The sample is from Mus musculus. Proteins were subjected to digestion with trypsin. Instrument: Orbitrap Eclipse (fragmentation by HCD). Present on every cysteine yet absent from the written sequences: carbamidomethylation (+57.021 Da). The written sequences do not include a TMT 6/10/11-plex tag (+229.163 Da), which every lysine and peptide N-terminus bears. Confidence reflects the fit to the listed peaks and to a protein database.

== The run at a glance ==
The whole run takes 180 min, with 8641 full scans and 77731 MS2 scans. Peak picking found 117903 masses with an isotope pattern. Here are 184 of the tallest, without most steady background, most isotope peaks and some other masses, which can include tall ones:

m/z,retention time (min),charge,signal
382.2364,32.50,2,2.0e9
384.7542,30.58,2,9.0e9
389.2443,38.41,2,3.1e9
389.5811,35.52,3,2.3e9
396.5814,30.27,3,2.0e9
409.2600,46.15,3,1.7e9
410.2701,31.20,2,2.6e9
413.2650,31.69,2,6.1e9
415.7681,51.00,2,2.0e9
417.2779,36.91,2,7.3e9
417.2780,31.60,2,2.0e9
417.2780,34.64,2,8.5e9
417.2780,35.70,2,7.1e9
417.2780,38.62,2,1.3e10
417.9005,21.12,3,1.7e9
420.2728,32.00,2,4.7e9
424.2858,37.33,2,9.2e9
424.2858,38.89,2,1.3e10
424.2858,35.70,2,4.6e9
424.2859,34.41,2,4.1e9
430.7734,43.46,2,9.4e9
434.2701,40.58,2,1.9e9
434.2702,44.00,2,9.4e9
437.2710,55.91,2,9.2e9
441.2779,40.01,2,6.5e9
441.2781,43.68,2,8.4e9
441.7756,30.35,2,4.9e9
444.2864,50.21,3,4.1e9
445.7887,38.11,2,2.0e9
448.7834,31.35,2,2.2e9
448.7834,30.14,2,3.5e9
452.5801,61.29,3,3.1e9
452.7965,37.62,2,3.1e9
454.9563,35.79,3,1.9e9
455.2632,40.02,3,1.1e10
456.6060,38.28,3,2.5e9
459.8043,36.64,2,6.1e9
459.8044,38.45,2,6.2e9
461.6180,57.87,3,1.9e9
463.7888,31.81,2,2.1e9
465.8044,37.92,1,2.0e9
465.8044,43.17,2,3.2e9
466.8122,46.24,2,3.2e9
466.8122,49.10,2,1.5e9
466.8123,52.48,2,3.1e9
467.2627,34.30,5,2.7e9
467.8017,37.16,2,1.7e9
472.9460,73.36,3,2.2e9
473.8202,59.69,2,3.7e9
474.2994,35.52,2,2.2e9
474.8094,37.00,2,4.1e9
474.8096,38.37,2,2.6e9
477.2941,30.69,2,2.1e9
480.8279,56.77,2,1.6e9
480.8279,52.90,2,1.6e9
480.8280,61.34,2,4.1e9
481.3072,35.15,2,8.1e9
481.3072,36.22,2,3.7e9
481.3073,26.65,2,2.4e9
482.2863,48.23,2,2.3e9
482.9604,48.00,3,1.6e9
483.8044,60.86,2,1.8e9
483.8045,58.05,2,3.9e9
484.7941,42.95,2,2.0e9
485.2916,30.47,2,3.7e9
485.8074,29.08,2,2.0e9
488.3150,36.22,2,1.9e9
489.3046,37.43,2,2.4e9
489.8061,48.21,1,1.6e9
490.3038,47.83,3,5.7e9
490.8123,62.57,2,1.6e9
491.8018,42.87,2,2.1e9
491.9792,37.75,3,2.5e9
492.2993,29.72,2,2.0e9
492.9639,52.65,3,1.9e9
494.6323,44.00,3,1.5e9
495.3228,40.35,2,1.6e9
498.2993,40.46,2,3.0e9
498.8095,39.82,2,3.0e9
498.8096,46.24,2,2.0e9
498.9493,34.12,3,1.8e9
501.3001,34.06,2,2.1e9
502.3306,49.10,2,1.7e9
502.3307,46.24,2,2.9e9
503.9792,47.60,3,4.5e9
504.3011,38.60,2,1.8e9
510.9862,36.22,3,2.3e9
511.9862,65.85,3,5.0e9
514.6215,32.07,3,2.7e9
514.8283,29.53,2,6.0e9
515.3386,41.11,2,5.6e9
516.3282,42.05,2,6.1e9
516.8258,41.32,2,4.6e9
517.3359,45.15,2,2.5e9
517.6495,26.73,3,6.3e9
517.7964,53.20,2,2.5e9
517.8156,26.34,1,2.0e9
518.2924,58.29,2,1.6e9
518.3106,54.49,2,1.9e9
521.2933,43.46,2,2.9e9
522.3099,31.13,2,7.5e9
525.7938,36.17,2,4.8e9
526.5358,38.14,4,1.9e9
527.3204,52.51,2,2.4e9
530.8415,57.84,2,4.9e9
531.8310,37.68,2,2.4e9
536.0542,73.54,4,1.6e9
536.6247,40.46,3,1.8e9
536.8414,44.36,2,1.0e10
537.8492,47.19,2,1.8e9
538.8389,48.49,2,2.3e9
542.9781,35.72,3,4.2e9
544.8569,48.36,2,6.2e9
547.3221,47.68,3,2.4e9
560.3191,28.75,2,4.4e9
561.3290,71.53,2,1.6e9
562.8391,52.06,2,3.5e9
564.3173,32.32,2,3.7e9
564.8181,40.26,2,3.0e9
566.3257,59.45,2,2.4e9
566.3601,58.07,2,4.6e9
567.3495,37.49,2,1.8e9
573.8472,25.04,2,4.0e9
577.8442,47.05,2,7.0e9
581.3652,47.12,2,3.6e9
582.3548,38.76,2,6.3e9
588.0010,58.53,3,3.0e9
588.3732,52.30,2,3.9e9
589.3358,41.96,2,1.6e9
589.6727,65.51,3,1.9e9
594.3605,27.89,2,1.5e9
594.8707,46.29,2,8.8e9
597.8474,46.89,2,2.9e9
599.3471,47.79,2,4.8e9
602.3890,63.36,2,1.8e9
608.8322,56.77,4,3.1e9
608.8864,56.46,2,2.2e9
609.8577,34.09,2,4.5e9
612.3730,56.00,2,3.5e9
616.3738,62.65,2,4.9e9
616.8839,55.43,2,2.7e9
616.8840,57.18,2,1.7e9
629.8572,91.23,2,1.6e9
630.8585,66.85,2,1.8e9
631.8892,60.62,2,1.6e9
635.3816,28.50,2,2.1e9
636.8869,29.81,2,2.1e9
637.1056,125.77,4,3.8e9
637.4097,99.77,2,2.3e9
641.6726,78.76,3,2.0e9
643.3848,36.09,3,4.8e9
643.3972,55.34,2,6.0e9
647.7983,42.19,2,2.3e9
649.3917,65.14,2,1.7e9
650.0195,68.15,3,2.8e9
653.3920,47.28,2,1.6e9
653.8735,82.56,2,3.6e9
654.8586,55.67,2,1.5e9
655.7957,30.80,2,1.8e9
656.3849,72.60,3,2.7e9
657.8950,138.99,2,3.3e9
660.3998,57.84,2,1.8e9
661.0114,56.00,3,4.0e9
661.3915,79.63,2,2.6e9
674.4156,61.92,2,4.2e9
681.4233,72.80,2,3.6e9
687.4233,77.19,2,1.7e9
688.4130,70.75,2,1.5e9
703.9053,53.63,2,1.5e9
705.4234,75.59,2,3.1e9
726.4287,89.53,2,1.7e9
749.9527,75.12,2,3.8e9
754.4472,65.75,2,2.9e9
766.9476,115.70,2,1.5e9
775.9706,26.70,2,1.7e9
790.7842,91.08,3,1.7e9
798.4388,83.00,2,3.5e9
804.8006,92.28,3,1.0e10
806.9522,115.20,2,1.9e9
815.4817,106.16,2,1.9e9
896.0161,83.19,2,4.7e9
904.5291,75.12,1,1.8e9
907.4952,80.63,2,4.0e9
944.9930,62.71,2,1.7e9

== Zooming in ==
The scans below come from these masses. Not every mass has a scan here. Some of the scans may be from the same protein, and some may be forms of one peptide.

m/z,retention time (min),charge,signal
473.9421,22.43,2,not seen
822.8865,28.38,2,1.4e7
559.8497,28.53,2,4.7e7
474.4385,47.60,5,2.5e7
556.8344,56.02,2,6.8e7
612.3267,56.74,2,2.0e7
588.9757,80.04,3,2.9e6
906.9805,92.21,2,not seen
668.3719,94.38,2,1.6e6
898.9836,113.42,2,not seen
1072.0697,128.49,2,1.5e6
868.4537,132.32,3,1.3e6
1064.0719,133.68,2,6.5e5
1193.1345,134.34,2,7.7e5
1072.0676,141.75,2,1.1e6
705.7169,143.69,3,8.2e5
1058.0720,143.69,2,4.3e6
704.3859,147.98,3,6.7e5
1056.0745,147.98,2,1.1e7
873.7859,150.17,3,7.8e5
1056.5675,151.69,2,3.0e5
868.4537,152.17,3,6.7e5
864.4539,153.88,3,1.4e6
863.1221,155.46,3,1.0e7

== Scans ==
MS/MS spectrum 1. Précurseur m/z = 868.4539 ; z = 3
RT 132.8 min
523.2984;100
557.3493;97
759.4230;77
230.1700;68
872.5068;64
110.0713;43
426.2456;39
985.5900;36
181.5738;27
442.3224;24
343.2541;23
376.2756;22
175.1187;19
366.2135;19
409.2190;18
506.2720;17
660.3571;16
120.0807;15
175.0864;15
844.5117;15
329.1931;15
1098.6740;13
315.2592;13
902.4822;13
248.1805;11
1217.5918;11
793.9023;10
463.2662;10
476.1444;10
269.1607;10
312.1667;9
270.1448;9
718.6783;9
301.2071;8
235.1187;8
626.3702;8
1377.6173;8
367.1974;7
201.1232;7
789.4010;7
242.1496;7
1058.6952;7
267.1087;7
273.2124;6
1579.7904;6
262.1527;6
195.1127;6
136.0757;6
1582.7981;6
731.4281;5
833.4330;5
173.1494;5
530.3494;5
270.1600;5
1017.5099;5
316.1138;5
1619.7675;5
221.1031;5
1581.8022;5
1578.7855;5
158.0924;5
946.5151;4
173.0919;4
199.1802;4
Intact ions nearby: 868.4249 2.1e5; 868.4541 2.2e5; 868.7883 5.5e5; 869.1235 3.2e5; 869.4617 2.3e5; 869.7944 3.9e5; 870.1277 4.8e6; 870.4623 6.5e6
Ion assignments:
  175.1187 y1
  329.1931 y3
  426.2456 y4
  523.2984 y5
  262.1527 y5(2+)
  660.3571 y6
  789.4010 y7
  902.4822 y8
  1017.5099 y9
  1217.5918 y11
  1377.6173 y12
  343.2541 b1
  442.3224 b2
  557.3493 b3
  759.4230 b4
  872.5068 b5
  985.5900 b6
  1098.6740 b7
  158.0924 y1-NH3
  312.1667 y3-NH3
  409.2190 y4-NH3
  506.2720 y5-NH3
  315.2592 a1
  731.4281 a4
  844.5117 a5
  195.1127 int(PP)
  235.1187 int(HP)
  242.1496 int(LQ)
  267.1087 int(EH)
  316.1138 int(AED)
  476.1444 int(CAED)
  110.0713 imm. H
  230.1700 intact tag
Candidates:
* LVDW[+15.9949]IILQCAEDIEHPPPGR (prob. 90%)

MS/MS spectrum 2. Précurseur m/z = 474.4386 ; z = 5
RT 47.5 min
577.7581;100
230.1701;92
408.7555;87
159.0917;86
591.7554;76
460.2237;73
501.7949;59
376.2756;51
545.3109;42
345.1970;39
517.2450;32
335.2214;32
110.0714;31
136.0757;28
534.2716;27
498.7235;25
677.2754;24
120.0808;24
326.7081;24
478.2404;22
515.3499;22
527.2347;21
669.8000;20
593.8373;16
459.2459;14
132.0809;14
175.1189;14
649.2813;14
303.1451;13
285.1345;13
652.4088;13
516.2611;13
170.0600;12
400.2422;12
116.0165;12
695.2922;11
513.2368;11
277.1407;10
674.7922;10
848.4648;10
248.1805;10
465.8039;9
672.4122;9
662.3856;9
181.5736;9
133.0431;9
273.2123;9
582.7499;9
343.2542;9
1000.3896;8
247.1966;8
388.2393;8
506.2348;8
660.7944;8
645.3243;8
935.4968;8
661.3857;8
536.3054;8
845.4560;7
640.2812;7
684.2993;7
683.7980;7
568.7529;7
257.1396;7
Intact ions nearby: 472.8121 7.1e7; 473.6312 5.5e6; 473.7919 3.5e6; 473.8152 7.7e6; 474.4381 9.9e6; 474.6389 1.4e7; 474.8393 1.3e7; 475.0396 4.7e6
Ion assignments:
  376.2756 y1
  335.2214 y3(2+)
  408.7555 y4(2+)
  501.7949 y5(2+)
  545.3109 y6(2+)
  593.8373 y7(2+)
  345.1970 b1
  460.2237 b2
  517.2450 b3
  677.2754 b4
  498.7235 b6(2+)
  527.2347 b7(2+)
  591.7554 b8(2+)
  640.2812 b9(2+)
  683.7980 b10(2+)
  515.3499 y2-NH3
  652.4088 y3-NH3
  326.7081 y3-NH3(2+)
  400.2422 y4-NH3(2+)
  536.3054 y6-H2O(2+)
  582.7499 b8-H2O(2+)
  674.7922 b10-H2O(2+)
  649.2813 a4
  257.1396 int(FH-CO)
  285.1345 int(FH)
  506.2348 int(YRGE)
  110.0714 imm. H
  120.0808 imm. F
  133.0431 imm. C(cam)
  136.0757 imm. Y
  159.0917 imm. W
  230.1701 intact tag
  684.2993 b10(2+) M+1
Candidates:
* DDGCYRGEPSWFHRK (prob. 99%)

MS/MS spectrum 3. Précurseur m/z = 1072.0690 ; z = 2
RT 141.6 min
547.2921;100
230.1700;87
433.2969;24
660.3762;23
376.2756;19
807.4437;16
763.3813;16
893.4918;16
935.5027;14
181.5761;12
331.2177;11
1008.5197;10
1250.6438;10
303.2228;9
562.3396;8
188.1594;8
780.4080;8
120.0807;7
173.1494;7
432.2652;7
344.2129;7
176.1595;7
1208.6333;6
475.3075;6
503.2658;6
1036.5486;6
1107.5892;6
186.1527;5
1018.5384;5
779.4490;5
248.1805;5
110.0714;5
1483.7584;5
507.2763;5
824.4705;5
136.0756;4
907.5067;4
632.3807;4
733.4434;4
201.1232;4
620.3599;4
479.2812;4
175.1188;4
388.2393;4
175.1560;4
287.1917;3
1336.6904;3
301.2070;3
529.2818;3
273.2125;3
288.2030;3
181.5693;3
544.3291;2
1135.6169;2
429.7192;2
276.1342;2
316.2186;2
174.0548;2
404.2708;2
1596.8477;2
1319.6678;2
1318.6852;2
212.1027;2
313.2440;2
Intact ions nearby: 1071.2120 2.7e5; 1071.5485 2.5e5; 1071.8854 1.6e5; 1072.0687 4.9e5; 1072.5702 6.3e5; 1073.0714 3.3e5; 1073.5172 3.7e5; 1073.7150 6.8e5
Ion assignments:
  376.2756 y1
  433.2969 y2
  562.3396 y3
  780.4080 y4
  893.4918 y5
  1008.5197 y6
  1107.5892 y7
  1208.6333 y8
  1336.6904 y9
  1483.7584 y10
  1596.8477 y11
  331.2177 b1
  432.2652 b2
  547.2921 b3
  660.3762 b4
  807.4437 b5
  935.5027 b6
  1036.5486 b7
  1135.6169 b8
  1250.6438 b9
  544.3291 y3-H2O
  763.3813 y4-NH3
  1318.6852 y9-H2O
  1319.6678 y9-NH3
  529.2818 b3-H2O
  1018.5384 b7-H2O
  303.2228 a1
  404.2708 a2
  632.3807 a4
  779.4490 a5
  907.5067 a6
  201.1232 int(TV)
  276.1342 int(FQ)
  120.0807 imm. F
  230.1700 intact tag
Candidates:
* TTDIFQTVDLW[+31.9898]EGK (prob. 90%)

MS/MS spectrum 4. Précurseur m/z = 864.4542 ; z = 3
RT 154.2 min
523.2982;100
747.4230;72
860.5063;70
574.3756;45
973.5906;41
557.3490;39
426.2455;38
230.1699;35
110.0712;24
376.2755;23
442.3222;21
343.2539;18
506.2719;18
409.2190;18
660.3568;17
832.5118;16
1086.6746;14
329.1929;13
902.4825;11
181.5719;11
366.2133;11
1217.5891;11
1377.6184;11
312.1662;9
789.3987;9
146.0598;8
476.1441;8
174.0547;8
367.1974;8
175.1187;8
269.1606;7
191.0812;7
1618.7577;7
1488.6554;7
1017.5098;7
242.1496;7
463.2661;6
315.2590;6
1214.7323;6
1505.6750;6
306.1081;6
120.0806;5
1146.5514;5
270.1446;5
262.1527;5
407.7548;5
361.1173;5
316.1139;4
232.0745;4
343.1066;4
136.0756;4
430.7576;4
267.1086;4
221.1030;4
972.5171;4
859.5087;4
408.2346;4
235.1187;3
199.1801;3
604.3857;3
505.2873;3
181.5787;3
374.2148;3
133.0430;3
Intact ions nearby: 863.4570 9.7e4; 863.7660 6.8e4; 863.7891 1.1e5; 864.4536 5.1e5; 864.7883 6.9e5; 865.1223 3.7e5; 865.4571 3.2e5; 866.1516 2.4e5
Compared with scan 1, the neutral mass is about 12.00 Da lighter. Shared peaks include that scan's y5, y5(2+), y6, y7, y8, y9, y11 and y12. Moved by the same mass: that scan's b4 to 747.4230, b5 to 860.5063, b6 to 973.5906, b7 to 1086.6746.
Ion assignments:
  175.1187 y1
  329.1929 y3
  426.2455 y4
  523.2982 y5
  262.1527 y5(2+)
  660.3568 y6
  789.3987 y7
  902.4825 y8
  1017.5098 y9
  1146.5514 y10
  1217.5891 y11
  1377.6184 y12
  1505.6750 y13
  1618.7577 y14
  343.2539 b1
  442.3222 b2
  557.3490 b3
  747.4230 b4
  860.5063 b5
  973.5906 b6
  1086.6746 b7
  1214.7323 b8
  312.1662 y3-NH3
  408.2346 y4-H2O
  409.2190 y4-NH3
  506.2719 y5-NH3
  1488.6554 y13-NH3
  315.2590 a1
  832.5118 a5
  232.0745 int(CA)
  235.1187 int(HP)
  242.1496 int(LQ)
  267.1086 int(EH)
  306.1081 int(DW[+3.9949])
  316.1139 int(AED)
  343.1066 int(CAE-H2O)
  361.1173 int(CAE)
  476.1441 int(CAED)
  110.0712 imm. H
  133.0430 imm. C(cam)
  230.1699 intact tag
Candidates:
* LVDW[+3.9949]IILQCAEDIEHPPPGR (prob. 90%)

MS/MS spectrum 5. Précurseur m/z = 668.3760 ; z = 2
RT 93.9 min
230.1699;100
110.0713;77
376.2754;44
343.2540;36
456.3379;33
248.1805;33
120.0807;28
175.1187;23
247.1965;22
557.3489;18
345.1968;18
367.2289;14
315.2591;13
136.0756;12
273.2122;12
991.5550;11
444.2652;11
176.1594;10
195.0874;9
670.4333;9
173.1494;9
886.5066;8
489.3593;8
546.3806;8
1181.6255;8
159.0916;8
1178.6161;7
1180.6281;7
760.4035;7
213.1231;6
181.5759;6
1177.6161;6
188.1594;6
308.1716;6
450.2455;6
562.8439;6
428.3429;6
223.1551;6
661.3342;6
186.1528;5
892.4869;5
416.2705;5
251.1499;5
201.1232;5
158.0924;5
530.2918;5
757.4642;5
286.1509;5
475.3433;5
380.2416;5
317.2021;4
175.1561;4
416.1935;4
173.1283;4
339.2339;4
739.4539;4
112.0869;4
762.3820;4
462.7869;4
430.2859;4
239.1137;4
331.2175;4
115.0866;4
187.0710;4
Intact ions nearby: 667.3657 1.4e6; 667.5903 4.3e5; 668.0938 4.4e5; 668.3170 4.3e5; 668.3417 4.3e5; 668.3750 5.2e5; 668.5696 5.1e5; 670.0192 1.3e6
Ion assignments:
  175.1187 y1
  450.2455 y3
  892.4869 y7
  991.5550 y8
  345.1968 b1
  444.2652 b2
  557.3489 b3
  670.4333 b4
  757.4642 b5
  886.5066 b6
  158.0924 y1-NH3
  286.1509 y2-NH3
  762.3820 y6-NH3
  739.4539 b5-H2O
  317.2021 a1
  416.2705 a2
  112.0869 imm. R-NH3
  120.0807 imm. F
  230.1699 intact tag
Candidates:
* DVLISEFQR (prob. 99%)

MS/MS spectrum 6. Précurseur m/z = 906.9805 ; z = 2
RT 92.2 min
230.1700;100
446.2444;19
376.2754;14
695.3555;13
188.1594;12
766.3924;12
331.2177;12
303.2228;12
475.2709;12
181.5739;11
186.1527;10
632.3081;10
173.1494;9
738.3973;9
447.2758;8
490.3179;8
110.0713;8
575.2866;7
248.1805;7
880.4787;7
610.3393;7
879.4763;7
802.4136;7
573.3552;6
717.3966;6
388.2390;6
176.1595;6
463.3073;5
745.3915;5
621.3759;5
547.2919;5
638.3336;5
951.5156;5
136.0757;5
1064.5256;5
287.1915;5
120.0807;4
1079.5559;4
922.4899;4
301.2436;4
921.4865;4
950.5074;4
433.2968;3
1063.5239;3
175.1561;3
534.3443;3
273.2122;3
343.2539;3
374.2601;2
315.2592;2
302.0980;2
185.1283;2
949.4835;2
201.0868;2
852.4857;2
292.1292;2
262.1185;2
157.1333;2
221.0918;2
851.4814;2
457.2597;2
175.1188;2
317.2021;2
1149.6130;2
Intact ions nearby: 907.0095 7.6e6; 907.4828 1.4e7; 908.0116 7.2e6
Ion assignments:
  376.2754 y1
  433.2968 y2
  490.3179 y3
  331.2177 b1
  446.2444 b2
  575.2866 b3
  632.3081 b4
  745.3915 b5
  802.4136 b6
  949.4835 b7
  1063.5239 b8
  573.3552 y4-CH4SO
  303.2228 a1
  547.2919 a3
  717.3966 a5
  921.4865 a7
  302.0980 int(DEG)
  120.0807 imm. F
  230.1700 intact tag
  922.4899 a7 M+1
Candidates:
* TDEGLGFNIM[+15.9949]GGK (prob. 99%)
Apparently also in the isolation window: TGSYGALAEISASK, charge 2, m/z 907.01; its peaks: b2 388.2390, y2 463.3073, b3 475.2709, y3 534.3443, y4 621.3759, b4 638.3336, b5 695.3555, b6 766.3924, b7 879.4763, b8 950.5074, b9 1079.5559

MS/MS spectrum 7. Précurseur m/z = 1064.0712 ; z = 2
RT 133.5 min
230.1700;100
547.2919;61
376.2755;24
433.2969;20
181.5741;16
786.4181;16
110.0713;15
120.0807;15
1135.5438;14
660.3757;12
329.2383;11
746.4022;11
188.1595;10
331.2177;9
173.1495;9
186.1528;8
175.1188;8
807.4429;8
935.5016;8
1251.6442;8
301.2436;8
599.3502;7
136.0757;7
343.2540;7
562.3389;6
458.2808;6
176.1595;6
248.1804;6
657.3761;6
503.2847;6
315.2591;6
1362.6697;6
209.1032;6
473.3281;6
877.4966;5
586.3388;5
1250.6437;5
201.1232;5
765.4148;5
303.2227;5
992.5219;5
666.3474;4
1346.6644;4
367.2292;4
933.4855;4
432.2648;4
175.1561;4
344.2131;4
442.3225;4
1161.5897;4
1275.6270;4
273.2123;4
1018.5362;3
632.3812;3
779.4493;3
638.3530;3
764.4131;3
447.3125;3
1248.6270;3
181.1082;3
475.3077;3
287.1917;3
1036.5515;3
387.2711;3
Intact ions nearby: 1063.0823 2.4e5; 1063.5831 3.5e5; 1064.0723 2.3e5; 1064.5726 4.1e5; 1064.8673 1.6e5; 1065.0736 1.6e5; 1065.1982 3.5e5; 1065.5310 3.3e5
Relative to scan 3, the neutral mass is about 16.00 Da lighter. The peaks in common include that scan's b4, b5, b6, b7, b9, y1, y2 and y3. Moved by the same mass: scan 3's y4 to 764.4131, y5 to 877.4966, y6 to 992.5219.
Ion assignments:
  376.2755 y1
  433.2969 y2
  562.3389 y3
  764.4131 y4
  877.4966 y5
  992.5219 y6
  331.2177 b1
  432.2648 b2
  547.2919 b3
  660.3757 b4
  807.4429 b5
  935.5016 b6
  1036.5515 b7
  1250.6437 b9
  746.4022 y4-H2O
  1018.5362 b7-H2O
  303.2227 a1
  632.3812 a4
  779.4493 a5
  120.0807 imm. F
  230.1700 intact tag
  1251.6442 b9 M+1
Candidates:
* TTDIFQTVDLW[+15.9949]EGK (prob. 90%)

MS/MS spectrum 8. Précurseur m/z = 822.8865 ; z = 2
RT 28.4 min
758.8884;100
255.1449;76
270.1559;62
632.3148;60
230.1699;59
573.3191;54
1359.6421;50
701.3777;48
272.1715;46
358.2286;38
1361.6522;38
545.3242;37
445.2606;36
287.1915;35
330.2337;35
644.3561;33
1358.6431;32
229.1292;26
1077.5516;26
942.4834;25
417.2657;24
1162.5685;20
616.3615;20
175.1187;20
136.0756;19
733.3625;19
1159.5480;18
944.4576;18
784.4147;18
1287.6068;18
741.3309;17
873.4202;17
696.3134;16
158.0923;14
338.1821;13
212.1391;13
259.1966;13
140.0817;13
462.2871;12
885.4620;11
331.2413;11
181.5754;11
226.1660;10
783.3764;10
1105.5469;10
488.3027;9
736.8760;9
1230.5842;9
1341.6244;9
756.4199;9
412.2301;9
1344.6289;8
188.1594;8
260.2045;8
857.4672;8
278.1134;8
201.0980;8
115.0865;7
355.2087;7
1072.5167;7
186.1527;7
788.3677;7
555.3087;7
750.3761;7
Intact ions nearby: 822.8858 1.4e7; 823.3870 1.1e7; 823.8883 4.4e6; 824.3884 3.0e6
Ion assignments:
  175.1187 y1
  272.1715 y2
  696.3134 y6
  287.1915 b1
  358.2286 b2
  445.2606 b3
  573.3191 b4
  644.3561 b5
  701.3777 b6
  158.0923 y1-NH3
  255.1449 y2-NH3
  355.2087 y3-CH4SO
  412.2301 y4-CH4SO
  632.3148 y6-CH4SO
  733.3625 y7-CH4SO
  555.3087 b4-H2O
  784.4147 b7-CH4SO
  885.4620 b8-CH4SO
  942.4834 b9-CH4SO
  1105.5469 b10-CH4SO
  1162.5685 b11-CH4SO
  259.1966 a1
  330.2337 a2
  417.2657 a3
  545.3242 a4
  616.3615 a5
  278.1134 int(GYG)
  136.0756 imm. Y
  230.1699 intact tag
Candidates:
* GASQAGM[+15.9949]TGYGM[+15.9949]PR (prob. 99%)

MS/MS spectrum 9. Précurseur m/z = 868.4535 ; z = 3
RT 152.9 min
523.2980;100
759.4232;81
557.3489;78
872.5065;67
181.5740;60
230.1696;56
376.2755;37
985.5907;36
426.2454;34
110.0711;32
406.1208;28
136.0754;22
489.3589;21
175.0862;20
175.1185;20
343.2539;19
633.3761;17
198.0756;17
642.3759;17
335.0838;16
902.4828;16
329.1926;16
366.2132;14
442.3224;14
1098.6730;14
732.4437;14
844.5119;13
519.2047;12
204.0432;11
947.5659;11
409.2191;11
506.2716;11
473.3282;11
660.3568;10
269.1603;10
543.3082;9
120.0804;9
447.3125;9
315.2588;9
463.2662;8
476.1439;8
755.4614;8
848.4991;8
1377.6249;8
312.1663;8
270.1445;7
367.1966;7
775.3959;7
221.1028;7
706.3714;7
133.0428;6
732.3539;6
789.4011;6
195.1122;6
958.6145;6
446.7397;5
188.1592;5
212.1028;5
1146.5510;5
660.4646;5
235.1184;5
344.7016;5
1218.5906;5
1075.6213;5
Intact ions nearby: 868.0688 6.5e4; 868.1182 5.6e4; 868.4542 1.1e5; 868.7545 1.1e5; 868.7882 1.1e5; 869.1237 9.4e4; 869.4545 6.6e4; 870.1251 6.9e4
The same precursor as scan 1, but 20 min later. Shared peaks include scan 1's y1, y3, y4, y5, y6, y7, y8 and y12.
Ion assignments:
  175.1185 y1
  329.1926 y3
  426.2454 y4
  523.2980 y5
  660.3568 y6
  789.4011 y7
  902.4828 y8
  1146.5510 y10
  1377.6249 y12
  343.2539 b1
  442.3224 b2
  557.3489 b3
  759.4232 b4
  872.5065 b5
  985.5907 b6
  1098.6730 b7
  312.1663 y3-NH3
  409.2191 y4-NH3
  506.2716 y5-NH3
  315.2588 a1
  844.5119 a5
  195.1122 int(PP)
  235.1184 int(HP)
  476.1439 int(CAED)
  110.0711 imm. H
  133.0428 imm. C(cam)
  230.1696 intact tag
Candidates:
* LVDW[+15.9949]IILQCAEDIEHPPPGR (prob. 90%)

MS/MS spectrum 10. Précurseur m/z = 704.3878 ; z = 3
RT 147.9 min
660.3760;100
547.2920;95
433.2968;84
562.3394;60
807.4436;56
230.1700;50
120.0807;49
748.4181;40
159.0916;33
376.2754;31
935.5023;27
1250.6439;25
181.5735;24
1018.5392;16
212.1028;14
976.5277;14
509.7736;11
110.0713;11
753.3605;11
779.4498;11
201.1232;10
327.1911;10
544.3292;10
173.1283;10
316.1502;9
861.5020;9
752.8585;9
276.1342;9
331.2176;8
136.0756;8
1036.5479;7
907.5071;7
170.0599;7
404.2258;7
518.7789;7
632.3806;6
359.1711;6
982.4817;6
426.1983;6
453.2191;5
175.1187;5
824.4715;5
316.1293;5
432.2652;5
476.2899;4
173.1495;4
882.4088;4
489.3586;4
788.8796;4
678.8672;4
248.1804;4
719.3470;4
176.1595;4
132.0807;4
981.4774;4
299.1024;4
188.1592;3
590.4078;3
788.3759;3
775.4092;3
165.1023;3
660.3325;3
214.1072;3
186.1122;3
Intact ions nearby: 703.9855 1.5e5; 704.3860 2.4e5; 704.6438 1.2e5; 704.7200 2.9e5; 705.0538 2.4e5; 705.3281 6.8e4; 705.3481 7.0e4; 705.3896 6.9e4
Relative to scan 7, the neutral mass is about 15.99 Da lighter. Shared peaks include scan 7's b4, b5, b6, b7, b9, y1, y2 and y3. Shifted by that mass: scan 7's y4 to 748.4181, y5 to 861.5020, y6 to 976.5277.
Ion assignments:
  376.2754 y1
  433.2968 y2
  562.3394 y3
  748.4181 y4
  861.5020 y5
  976.5277 y6
  331.2176 b1
  432.2652 b2
  547.2920 b3
  660.3760 b4
  807.4436 b5
  935.5023 b6
  1036.5479 b7
  1250.6439 b9
  544.3292 y3-H2O
  1018.5392 b7-H2O
  632.3806 a4
  779.4498 a5
  907.5071 a6
  173.1283 int(TV-CO)
  201.1232 int(TV)
  276.1342 int(FQ)
  316.1293 int(WE)
  316.1502 int(TVD)
  120.0807 imm. F
  159.0916 imm. W
  230.1700 intact tag
Candidates:
* TTDIFQTVDLWEGK (prob. 99%)

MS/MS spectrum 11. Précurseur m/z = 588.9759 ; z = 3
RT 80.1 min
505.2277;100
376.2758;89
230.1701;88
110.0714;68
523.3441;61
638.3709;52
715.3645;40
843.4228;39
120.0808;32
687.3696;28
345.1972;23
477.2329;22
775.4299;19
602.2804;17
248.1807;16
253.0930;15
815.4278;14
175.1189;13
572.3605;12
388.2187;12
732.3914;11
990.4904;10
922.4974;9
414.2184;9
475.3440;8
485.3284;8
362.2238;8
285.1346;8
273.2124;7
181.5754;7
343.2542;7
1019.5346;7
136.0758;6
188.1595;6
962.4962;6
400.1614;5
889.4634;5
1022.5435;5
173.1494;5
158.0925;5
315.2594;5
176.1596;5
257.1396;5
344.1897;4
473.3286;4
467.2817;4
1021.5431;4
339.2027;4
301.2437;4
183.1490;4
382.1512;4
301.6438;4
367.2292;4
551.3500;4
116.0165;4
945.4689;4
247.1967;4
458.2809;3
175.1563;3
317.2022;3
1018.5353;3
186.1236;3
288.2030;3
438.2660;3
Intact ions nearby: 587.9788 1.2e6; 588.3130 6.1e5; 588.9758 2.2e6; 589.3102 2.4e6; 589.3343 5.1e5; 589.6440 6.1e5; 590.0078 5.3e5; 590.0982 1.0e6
Ion assignments:
  376.2758 y1
  523.3441 y2
  638.3709 y3
  775.4299 y4
  388.2187 y4(2+)
  922.4974 y5
  345.1972 b1
  505.2277 b2
  602.2804 b3
  715.3645 b4
  843.4228 b5
  990.4904 b6
  317.2022 a1
  477.2329 a2
  687.3696 a4
  815.4278 a5
  962.4962 a6
  253.0930 int(HD)
  257.1396 int(FH-CO)
  285.1346 int(FH)
  339.2027 int(PLQ)
  400.1614 int(FHD)
  110.0714 imm. H
  120.0808 imm. F
  230.1701 intact tag
Candidates:
* DCPLQFHDFK (prob. 99%)

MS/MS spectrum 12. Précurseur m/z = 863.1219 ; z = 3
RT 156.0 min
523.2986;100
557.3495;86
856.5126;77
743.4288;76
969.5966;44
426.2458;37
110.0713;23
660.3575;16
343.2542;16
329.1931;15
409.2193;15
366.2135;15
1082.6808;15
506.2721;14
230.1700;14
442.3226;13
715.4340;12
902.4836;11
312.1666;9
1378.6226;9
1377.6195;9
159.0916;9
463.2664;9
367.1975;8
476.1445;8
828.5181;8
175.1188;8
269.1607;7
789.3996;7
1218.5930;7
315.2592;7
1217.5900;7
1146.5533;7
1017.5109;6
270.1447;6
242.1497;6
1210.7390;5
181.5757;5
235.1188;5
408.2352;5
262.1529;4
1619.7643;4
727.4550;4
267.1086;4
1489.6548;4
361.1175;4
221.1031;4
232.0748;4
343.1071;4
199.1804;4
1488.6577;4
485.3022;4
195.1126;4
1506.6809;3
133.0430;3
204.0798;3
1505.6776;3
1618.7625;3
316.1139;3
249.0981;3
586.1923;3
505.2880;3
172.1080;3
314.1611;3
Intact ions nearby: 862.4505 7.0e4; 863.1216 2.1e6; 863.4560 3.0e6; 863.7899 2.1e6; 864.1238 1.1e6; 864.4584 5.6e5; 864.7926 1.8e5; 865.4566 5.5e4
Compared with scan 4, this peptide measures about 4.00 Da lighter. Shared peaks include that scan's y7, y8, y9, y10, y11, y12, y13 and y14. Shifted by that mass: scan 4's b4 to 743.4288, b5 to 856.5126, b6 to 969.5966, b7 to 1082.6808, b8 to 1210.7390.
Ion assignments:
  175.1188 y1
  329.1931 y3
  426.2458 y4
  523.2986 y5
  262.1529 y5(2+)
  660.3575 y6
  789.3996 y7
  902.4836 y8
  1017.5109 y9
  1146.5533 y10
  1217.5900 y11
  1377.6195 y12
  1505.6776 y13
  1618.7625 y14
  343.2542 b1
  442.3226 b2
  557.3495 b3
  743.4288 b4
  856.5126 b5
  969.5966 b6
  1082.6808 b7
  1210.7390 b8
  312.1666 y3-NH3
  408.2352 y4-H2O
  409.2193 y4-NH3
  506.2721 y5-NH3
  1488.6577 y13-NH3
  315.2592 a1
  715.4340 a4
  828.5181 a5
  195.1126 int(PP)
  204.0798 int(CA-CO)
  232.0748 int(CA)
  235.1188 int(HP)
  242.1497 int(LQ)
  249.0981 int(EH-H2O)
  267.1086 int(EH)
  316.1139 int(AED)
  343.1071 int(CAE-H2O)
  361.1175 int(CAE)
  476.1445 int(CAED)
  110.0713 imm. H
  133.0430 imm. C(cam)
  159.0916 imm. W
  230.1700 intact tag
  1218.5930 y11 M+1
  1378.6226 y12 M+1
  1489.6548 y13-NH3 M+1
  1506.6809 y13 M+1
  1619.7643 y14 M+1
Candidates:
* LVDWIILQCAEDIEHPPPGR (prob. 99%)

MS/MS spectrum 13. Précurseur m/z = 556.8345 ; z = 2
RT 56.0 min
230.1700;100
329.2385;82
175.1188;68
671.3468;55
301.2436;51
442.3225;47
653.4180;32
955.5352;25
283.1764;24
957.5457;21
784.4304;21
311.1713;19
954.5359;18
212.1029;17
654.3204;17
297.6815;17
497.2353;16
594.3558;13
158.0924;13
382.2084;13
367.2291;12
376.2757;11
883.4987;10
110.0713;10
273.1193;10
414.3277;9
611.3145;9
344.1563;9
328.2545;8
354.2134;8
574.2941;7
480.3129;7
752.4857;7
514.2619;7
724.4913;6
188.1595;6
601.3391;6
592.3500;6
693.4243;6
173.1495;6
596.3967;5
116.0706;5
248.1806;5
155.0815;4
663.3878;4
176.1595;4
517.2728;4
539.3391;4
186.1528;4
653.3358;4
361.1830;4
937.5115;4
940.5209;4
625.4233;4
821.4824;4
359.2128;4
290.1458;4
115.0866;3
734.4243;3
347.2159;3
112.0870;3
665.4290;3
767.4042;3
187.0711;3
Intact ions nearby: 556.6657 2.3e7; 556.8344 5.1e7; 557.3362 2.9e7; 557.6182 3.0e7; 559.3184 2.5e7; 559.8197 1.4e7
Ion assignments:
  175.1188 y1
  290.1458 y2
  361.1830 y3
  517.2728 y5
  574.2941 y6
  671.3468 y7
  784.4304 y8
  329.2385 b1
  442.3225 b2
  596.3967 b4
  653.4180 b5
  752.4857 b6
  158.0924 y1-NH3
  273.1193 y2-NH3
  344.1563 y3-NH3
  653.3358 y7-H2O
  654.3204 y7-NH3
  767.4042 y8-NH3
  301.2436 a1
  414.3277 a2
  625.4233 a5
  724.4913 a6
  155.0815 int(PG)
  187.0711 int(AD)
  212.1029 int(PGG)
  311.1713 int(PGGV)
  382.2084 int(PGGVA)
  497.2353 int(PGGVAD)
  112.0870 imm. R-NH3
  230.1700 intact tag
Candidates:
* VIPGGVADR (prob. 99%)

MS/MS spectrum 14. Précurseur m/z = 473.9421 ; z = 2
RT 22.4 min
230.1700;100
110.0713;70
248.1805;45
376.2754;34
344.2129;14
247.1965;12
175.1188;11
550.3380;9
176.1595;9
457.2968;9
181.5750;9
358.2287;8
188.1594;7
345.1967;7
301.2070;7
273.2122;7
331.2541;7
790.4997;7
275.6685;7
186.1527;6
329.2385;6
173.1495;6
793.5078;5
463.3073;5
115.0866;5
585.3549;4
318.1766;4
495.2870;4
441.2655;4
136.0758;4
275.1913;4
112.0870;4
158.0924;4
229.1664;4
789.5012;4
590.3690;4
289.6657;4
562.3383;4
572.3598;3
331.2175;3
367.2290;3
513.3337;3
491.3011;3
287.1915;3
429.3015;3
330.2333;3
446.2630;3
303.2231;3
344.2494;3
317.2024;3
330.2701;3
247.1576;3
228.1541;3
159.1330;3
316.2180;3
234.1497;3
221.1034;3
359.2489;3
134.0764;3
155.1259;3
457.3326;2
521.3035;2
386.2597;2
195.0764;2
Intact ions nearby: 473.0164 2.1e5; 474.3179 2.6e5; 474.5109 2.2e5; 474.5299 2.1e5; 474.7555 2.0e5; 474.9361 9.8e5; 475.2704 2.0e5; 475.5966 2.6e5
Ion assignments: none made
Candidates: unidentified

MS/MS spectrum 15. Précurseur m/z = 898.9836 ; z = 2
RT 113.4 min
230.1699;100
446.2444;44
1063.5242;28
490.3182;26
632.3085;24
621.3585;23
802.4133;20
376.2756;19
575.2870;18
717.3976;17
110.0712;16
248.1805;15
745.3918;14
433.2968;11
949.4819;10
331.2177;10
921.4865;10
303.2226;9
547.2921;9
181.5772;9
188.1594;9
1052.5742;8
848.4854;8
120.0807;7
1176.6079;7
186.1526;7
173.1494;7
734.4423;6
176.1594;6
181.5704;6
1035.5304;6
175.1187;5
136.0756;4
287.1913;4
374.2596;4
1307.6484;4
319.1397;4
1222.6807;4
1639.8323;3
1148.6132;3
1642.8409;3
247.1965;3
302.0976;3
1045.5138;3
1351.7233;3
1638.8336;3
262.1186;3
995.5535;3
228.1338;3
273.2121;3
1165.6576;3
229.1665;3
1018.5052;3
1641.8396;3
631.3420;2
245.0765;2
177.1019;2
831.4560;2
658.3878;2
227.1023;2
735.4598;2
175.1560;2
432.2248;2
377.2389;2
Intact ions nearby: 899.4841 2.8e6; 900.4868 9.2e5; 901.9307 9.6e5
Relative to scan 6, the neutral mass is about 15.99 Da lighter. Shared peaks include scan 6's b4, b5, b6, b7, b8, y1, y2 and y3.
Ion assignments:
  376.2756 y1
  433.2968 y2
  490.3182 y3
  621.3585 y4
  734.4423 y5
  848.4854 y6
  995.5535 y7
  1052.5742 y8
  1165.6576 y9
  1222.6807 y10
  1351.7233 y11
  331.2177 b1
  446.2444 b2
  575.2870 b3
  632.3085 b4
  745.3918 b5
  802.4133 b6
  949.4819 b7
  1063.5242 b8
  1176.6079 b9
  1307.6484 b10
  831.4560 y6-NH3
  1045.5138 b8-H2O
  303.2226 a1
  547.2921 a3
  717.3976 a5
  921.4865 a7
  1035.5304 a8
  1148.6132 a9
  228.1338 int(NI)
  245.0765 int(DE)
  262.1186 int(FN)
  302.0976 int(DEG)
  319.1397 int(GFN)
  432.2248 int(LGFN)
  120.0807 imm. F
  230.1699 intact tag
Candidates:
* TDEGLGFNIMGGK (prob. 99%)

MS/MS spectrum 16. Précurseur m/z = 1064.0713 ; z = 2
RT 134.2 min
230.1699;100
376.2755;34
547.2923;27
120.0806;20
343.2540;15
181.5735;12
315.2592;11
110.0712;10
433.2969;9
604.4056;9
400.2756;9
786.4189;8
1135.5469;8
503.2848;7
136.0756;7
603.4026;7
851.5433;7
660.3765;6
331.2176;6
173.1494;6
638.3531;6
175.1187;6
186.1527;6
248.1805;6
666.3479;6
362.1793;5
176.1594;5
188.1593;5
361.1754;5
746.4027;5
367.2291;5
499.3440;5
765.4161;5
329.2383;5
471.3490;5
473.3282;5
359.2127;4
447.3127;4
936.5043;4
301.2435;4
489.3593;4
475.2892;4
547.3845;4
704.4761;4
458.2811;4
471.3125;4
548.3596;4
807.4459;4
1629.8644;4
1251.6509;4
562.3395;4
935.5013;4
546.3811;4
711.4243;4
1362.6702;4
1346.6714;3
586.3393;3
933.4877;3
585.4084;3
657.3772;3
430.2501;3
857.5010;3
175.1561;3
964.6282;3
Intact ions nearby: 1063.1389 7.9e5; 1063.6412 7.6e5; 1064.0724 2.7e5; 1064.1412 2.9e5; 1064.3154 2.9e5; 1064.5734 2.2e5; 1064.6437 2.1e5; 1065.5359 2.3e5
The same precursor as scan 7. Shared peaks include scan 7's b1, b3, b4, b5, b6, y1, y2 and y3.
Ion assignments:
  376.2755 y1
  433.2969 y2
  562.3395 y3
  331.2176 b1
  547.2923 b3
  660.3765 b4
  807.4459 b5
  935.5013 b6
  746.4027 y4-H2O
  120.0806 imm. F
  230.1699 intact tag
Candidates:
* TTDIFQTVDLW[+15.9949]EGK (prob. 70%)
* other (prob. 30%)

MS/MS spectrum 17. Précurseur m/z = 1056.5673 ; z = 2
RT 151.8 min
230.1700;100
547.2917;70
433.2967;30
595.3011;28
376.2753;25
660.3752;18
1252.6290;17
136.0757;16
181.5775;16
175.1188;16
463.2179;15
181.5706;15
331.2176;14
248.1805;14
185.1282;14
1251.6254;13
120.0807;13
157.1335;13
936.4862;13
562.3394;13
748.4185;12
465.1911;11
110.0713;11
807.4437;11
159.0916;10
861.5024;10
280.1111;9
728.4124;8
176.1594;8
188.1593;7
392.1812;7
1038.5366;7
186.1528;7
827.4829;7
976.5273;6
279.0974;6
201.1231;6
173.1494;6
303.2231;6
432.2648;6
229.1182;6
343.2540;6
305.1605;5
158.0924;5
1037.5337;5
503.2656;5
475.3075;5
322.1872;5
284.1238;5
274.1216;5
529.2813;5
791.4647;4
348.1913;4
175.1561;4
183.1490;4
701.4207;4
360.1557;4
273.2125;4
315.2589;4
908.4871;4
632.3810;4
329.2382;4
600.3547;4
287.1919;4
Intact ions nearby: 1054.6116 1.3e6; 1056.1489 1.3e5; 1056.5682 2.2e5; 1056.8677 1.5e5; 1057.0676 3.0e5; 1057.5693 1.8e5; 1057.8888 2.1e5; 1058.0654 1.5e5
Against scan 10, this peptide measures about 0.98 Da heavier. The peaks in common include scan 10's b4, b5, y1, y2, y3, y4, y5 and y6. Moved by the same mass: scan 10's b6 to 936.4862, b7 to 1037.5337, b9 to 1251.6254.
Ion assignments:
  376.2753 y1
  433.2967 y2
  562.3394 y3
  748.4185 y4
  861.5024 y5
  976.5273 y6
  331.2176 b1
  432.2648 b2
  547.2917 b3
  660.3752 b4
  807.4437 b5
  936.4862 b6
  1037.5337 b7
  1251.6254 b9
  529.2813 b3-H2O
  303.2231 a1
  632.3810 a4
  908.4871 a6
  120.0807 imm. F
  159.0916 imm. W
  230.1700 intact tag
  1252.6290 b9 M+1
Candidates:
* TTDIFQ[+0.9840]TVDLWEGK (prob. 99%)

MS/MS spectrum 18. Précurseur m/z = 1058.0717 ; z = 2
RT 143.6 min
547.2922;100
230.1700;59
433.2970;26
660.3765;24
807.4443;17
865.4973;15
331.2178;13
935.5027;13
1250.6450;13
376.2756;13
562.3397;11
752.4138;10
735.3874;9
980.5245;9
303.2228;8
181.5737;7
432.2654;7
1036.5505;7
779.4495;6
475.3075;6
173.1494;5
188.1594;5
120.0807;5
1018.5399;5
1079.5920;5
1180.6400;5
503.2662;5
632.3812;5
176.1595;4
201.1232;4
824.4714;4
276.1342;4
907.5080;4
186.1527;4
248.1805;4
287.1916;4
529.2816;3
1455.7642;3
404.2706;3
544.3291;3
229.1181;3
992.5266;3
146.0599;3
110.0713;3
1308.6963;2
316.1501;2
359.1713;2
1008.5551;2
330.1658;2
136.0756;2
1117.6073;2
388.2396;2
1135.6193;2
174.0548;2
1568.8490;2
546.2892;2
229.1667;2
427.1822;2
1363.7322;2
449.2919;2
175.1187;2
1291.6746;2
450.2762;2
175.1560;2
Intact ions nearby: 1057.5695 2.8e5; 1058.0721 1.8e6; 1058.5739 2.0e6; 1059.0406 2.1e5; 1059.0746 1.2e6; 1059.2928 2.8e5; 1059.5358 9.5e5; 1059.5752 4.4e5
Compared with scan 10, the neutral mass is about 3.99 Da heavier. Recurring here: that scan's b4, b5, b6, b7, b9, y1, y2 and y3. Shifted by that mass: scan 10's y4 to 752.4138, y5 to 865.4973, y6 to 980.5245.
Ion assignments:
  376.2756 y1
  433.2970 y2
  562.3397 y3
  752.4138 y4
  865.4973 y5
  980.5245 y6
  1079.5920 y7
  1180.6400 y8
  1308.6963 y9
  1455.7642 y10
  1568.8490 y11
  331.2178 b1
  432.2654 b2
  547.2922 b3
  660.3765 b4
  807.4443 b5
  935.5027 b6
  1036.5505 b7
  1135.6193 b8
  1250.6450 b9
  1363.7322 b10
  544.3291 y3-H2O
  735.3874 y4-NH3
  1291.6746 y9-NH3
  529.2816 b3-H2O
  1018.5399 b7-H2O
  1117.6073 b8-H2O
  303.2228 a1
  404.2706 a2
  632.3812 a4
  779.4495 a5
  907.5080 a6
  1008.5551 a7
  201.1232 int(TV)
  229.1181 int(DI)
  276.1342 int(FQ)
  316.1501 int(TVD)
  330.1658 int(TDI)
  120.0807 imm. F
  230.1700 intact tag
Candidates:
* TTDIFQTVDLW[+3.9949]EGK (prob. 90%)

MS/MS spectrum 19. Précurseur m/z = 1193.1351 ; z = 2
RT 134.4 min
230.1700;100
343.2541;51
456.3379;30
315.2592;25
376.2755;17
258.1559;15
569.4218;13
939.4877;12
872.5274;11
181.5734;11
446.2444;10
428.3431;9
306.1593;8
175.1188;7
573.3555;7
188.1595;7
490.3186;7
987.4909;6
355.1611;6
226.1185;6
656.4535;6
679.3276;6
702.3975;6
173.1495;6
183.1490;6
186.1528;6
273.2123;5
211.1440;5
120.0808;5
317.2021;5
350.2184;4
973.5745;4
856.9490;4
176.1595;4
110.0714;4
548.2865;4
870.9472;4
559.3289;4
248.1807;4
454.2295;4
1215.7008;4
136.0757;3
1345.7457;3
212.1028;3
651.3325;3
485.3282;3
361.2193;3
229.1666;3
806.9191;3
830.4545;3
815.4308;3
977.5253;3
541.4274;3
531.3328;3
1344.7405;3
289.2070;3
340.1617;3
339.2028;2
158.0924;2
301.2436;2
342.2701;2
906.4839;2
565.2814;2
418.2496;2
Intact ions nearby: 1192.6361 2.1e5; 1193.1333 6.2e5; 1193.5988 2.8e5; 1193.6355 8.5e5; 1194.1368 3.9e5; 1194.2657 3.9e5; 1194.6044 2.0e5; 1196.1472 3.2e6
Ion assignments:
  376.2755 y1
  490.3186 y2
  343.2541 b1
  456.3379 b2
  569.4218 b3
  656.4535 b4
  872.5274 b6
  973.5745 b7
  1215.7008 b9
  1344.7405 b10
  573.3555 y3-CH4SO
  702.3975 y4-CH4SO
  830.4545 y5-CH4SO
  977.5253 y6-CH4SO
  315.2592 a1
  428.3431 a2
  541.4274 a3
  120.0808 imm. F
  230.1700 intact tag
  1345.7457 b10 M+1
Candidates:
* LILSTDTLEEFQEM[+15.9949]NK (prob. 99%)

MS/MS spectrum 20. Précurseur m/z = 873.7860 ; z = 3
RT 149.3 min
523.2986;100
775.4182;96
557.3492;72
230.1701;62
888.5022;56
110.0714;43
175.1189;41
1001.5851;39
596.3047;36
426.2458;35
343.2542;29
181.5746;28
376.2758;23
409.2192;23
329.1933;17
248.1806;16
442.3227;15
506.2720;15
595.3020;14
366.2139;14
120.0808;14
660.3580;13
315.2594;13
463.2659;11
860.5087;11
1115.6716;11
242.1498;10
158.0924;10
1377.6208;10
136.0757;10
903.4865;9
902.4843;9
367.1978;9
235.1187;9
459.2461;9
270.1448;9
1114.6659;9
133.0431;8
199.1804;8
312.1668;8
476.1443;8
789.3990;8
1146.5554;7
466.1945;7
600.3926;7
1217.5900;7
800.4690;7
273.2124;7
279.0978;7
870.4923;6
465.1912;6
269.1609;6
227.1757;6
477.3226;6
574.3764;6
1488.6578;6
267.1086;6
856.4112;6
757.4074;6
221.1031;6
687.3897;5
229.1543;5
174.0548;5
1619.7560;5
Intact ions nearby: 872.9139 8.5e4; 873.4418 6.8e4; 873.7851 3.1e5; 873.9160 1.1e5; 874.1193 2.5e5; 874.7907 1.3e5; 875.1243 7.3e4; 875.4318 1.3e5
Compared with scan 12, the neutral mass is about 31.99 Da heavier. The peaks in common include scan 12's y4, y5, y6, y7, y8, y10, y11 and y12. Moved by the same mass: that scan's b4 to 775.4182, b5 to 888.5022, b6 to 1001.5851, b7 to 1114.6659.
Ion assignments:
  175.1189 y1
  329.1933 y3
  426.2458 y4
  523.2986 y5
  660.3580 y6
  789.3990 y7
  902.4843 y8
  1146.5554 y10
  1217.5900 y11
  1377.6208 y12
  343.2542 b1
  442.3227 b2
  557.3492 b3
  775.4182 b4
  888.5022 b5
  1001.5851 b6
  1114.6659 b7
  158.0924 y1-NH3
  312.1668 y3-NH3
  409.2192 y4-NH3
  506.2720 y5-NH3
  1488.6578 y13-NH3
  757.4074 b4-H2O
  870.4923 b5-H2O
  315.2594 a1
  860.5087 a5
  199.1804 int(II-CO)
  227.1757 int(II)
  235.1187 int(HP)
  242.1498 int(LQ)
  267.1086 int(EH)
  476.1443 int(CAED)
  110.0714 imm. H
  133.0431 imm. C(cam)
  230.1701 intact tag
  903.4865 y8 M+1
  1115.6716 b7 M+1
Candidates:
* LVDW[+31.9898]IILQCAEDIEHPPPGR (prob. 90%)

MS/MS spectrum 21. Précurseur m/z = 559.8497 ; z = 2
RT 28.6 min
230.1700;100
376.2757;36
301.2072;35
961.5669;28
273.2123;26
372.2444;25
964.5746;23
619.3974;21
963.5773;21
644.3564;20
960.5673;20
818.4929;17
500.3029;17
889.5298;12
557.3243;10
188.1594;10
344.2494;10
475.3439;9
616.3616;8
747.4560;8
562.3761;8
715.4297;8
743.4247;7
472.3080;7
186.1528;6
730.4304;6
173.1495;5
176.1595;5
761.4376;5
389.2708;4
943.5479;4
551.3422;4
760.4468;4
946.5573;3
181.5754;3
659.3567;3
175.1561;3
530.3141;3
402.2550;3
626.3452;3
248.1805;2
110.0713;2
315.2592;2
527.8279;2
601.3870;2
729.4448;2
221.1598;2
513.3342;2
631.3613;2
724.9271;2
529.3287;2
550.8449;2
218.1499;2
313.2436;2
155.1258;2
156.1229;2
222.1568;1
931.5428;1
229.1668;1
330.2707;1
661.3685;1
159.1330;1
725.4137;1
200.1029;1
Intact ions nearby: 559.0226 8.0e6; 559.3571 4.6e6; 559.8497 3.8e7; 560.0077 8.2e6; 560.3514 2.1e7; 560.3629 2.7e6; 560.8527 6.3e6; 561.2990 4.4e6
Ion assignments:
  376.2757 y1
  475.3439 y2
  562.3761 y3
  619.3974 y4
  747.4560 y5
  818.4929 y6
  301.2072 b1
  372.2444 b2
  500.3029 b3
  557.3243 b4
  644.3564 b5
  743.4247 b6
  601.3870 y4-H2O
  729.4448 y5-H2O
  730.4304 y5-NH3
  626.3452 b5-H2O
  725.4137 b6-H2O
  273.2123 a1
  344.2494 a2
  472.3080 a3
  529.3287 a4
  616.3616 a5
  715.4297 a6
  550.8449 prec-H2O(2+)
  551.3422 prec-NH3(2+)
  200.1029 int(AQ)
  230.1700 intact tag
Candidates:
* AAQGSVK (prob. 99%)

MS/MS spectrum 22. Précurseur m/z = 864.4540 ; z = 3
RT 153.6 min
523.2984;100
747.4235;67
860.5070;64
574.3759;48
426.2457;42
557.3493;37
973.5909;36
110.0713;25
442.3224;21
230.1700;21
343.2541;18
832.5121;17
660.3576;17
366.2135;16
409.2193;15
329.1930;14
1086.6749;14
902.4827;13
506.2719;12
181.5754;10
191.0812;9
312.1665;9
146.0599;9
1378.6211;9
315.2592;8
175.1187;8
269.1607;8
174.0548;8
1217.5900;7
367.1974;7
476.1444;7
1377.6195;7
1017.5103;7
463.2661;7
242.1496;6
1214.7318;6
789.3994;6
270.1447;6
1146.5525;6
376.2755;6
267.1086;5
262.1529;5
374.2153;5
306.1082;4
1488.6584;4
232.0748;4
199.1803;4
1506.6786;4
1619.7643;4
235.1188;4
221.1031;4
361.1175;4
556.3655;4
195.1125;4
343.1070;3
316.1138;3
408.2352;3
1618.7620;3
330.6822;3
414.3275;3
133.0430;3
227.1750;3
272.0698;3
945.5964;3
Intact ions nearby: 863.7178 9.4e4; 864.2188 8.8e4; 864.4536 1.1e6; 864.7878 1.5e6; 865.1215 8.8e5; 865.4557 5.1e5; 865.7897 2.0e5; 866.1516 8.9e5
The same precursor as scan 4. Shared peaks include scan 4's y6, y7, y8, y9, y10, y11, y12 and y14.
Ion assignments:
  175.1187 y1
  329.1930 y3
  426.2457 y4
  523.2984 y5
  262.1529 y5(2+)
  660.3576 y6
  330.6822 y6(2+)
  789.3994 y7
  902.4827 y8
  1017.5103 y9
  1146.5525 y10
  1217.5900 y11
  1377.6195 y12
  1618.7620 y14
  343.2541 b1
  442.3224 b2
  557.3493 b3
  747.4235 b4
  860.5070 b5
  973.5909 b6
  1086.6749 b7
  1214.7318 b8
  312.1665 y3-NH3
  408.2352 y4-H2O
  409.2193 y4-NH3
  506.2719 y5-NH3
  1488.6584 y13-NH3
  315.2592 a1
  414.3275 a2
  832.5121 a5
  945.5964 a6
  195.1125 int(PP)
  199.1803 int(II-CO)
  227.1750 int(II)
  232.0748 int(CA)
  235.1188 int(HP)
  242.1496 int(LQ)
  267.1086 int(EH)
  306.1082 int(DW[+3.9949])
  316.1138 int(AED)
  343.1070 int(CAE-H2O)
  361.1175 int(CAE)
  476.1444 int(CAED)
  110.0713 imm. H
  133.0430 imm. C(cam)
  230.1700 intact tag
  1378.6211 y12 M+1
  1619.7643 y14 M+1
Candidates:
* LVDW[+3.9949]IILQCAEDIEHPPPGR (prob. 90%)

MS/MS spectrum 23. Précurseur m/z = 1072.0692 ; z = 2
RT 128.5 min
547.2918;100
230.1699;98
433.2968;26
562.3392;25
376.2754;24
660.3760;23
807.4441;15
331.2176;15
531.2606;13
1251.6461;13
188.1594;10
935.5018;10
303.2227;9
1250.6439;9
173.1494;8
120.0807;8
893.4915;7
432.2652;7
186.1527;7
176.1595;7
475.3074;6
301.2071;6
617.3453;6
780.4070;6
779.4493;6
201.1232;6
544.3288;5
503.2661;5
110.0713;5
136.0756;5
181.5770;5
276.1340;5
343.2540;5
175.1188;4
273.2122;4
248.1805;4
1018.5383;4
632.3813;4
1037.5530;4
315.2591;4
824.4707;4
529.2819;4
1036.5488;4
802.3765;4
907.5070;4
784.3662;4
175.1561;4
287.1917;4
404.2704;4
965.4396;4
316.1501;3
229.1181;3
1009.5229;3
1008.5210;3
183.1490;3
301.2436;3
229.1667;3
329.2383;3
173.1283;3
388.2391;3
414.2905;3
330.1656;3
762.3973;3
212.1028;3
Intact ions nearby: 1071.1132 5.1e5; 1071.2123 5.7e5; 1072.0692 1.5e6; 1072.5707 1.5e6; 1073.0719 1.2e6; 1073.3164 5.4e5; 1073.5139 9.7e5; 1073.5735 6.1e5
Same precursor as scan 3, but 13 min earlier. Recurring here: scan 3's b7, b9, y1, y2, y3, y4, y5 and y6.
Ion assignments:
  376.2754 y1
  433.2968 y2
  562.3392 y3
  780.4070 y4
  893.4915 y5
  1008.5210 y6
  331.2176 b1
  432.2652 b2
  547.2918 b3
  660.3760 b4
  807.4441 b5
  935.5018 b6
  1036.5488 b7
  1250.6439 b9
  544.3288 y3-H2O
  762.3973 y4-H2O
  529.2819 b3-H2O
  1018.5383 b7-H2O
  303.2227 a1
  404.2704 a2
  632.3813 a4
  779.4493 a5
  907.5070 a6
  173.1283 int(TV-CO)
  201.1232 int(TV)
  229.1181 int(DI)
  276.1340 int(FQ)
  316.1501 int(TVD)
  330.1656 int(TDI)
  120.0807 imm. F
  230.1699 intact tag
  1009.5229 y6 M+1
  1037.5530 b7 M+1
  1251.6461 b9 M+1
Candidates:
* TTDIFQTVDLW[+31.9898]EGK (prob. 90%)

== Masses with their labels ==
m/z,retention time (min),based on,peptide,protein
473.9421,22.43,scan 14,unlabelled,-
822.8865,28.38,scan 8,GASQAGM[+15.9949]TGYGM[+15.9949]PR,Tagln3 (or a close relative)
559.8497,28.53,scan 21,AAQGSVK,Lin7b
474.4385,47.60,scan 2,DDGCYRGEPSWFHRK,Tagln3
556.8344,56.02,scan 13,VIPGGVADR,Lin7b
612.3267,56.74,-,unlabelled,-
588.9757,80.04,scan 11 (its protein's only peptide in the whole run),DCPLQFHDFK,Tada3 (rests on one peptide)
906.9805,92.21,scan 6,TDEGLGFNIM[+15.9949]GGK,Lin7b
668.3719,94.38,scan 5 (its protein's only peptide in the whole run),DVLISEFQR,Ilrun (rests on one peptide)
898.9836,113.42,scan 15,TDEGLGFNIMGGK,Lin7b
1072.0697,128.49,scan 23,TTDIFQTVDLW[+31.9898]EGK,Tagln3 (or a close relative)
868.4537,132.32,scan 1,LVDW[+15.9949]IILQCAEDIEHPPPGR,Tagln3
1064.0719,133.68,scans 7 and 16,TTDIFQTVDLW[+15.9949]EGK,Tagln3 (or a close relative)
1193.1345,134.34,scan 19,LILSTDTLEEFQEM[+15.9949]NK,Uqcc2
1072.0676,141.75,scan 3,TTDIFQTVDLW[+31.9898]EGK,Tagln3 (or a close relative)
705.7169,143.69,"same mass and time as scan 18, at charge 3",TTDIFQTVDLW[+3.9949]EGK,Tagln3 (or a close relative)
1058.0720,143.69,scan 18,TTDIFQTVDLW[+3.9949]EGK,Tagln3 (or a close relative)
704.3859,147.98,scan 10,TTDIFQTVDLWEGK,Tagln3 (or a close relative)
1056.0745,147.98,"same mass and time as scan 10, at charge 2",TTDIFQTVDLWEGK,Tagln3 (or a close relative)
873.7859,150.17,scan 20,LVDW[+31.9898]IILQCAEDIEHPPPGR,Tagln3
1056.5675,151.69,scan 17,TTDIFQ[+0.9840]TVDLWEGK,Tagln3 (or a close relative)
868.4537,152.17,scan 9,LVDW[+15.9949]IILQCAEDIEHPPPGR,Tagln3
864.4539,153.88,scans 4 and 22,LVDW[+3.9949]IILQCAEDIEHPPPGR,Tagln3
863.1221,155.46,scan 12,LVDWIILQCAEDIEHPPPGR,Tagln3

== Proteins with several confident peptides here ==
- Scans 1, 2, 3, 4, 7, 8, 9, 10, 12, 17, 18, 20, 22 and 23: 4 peptides of Transgelin-3 (Tagln3, Q9R1Q8). These scans cover residues 30-49, 107-120, 140-154 and 183-196 of its 199 residues. 2 of the peptides could also come from a close relative. Scan 16 may belong here too.
- Scans 6, 13, 15 and 21: 3 peptides of Protein lin-7 homolog B (Lin7b, O88951). These scans cover residues 99-111, 122-130 and 162-168 of its 207 residues.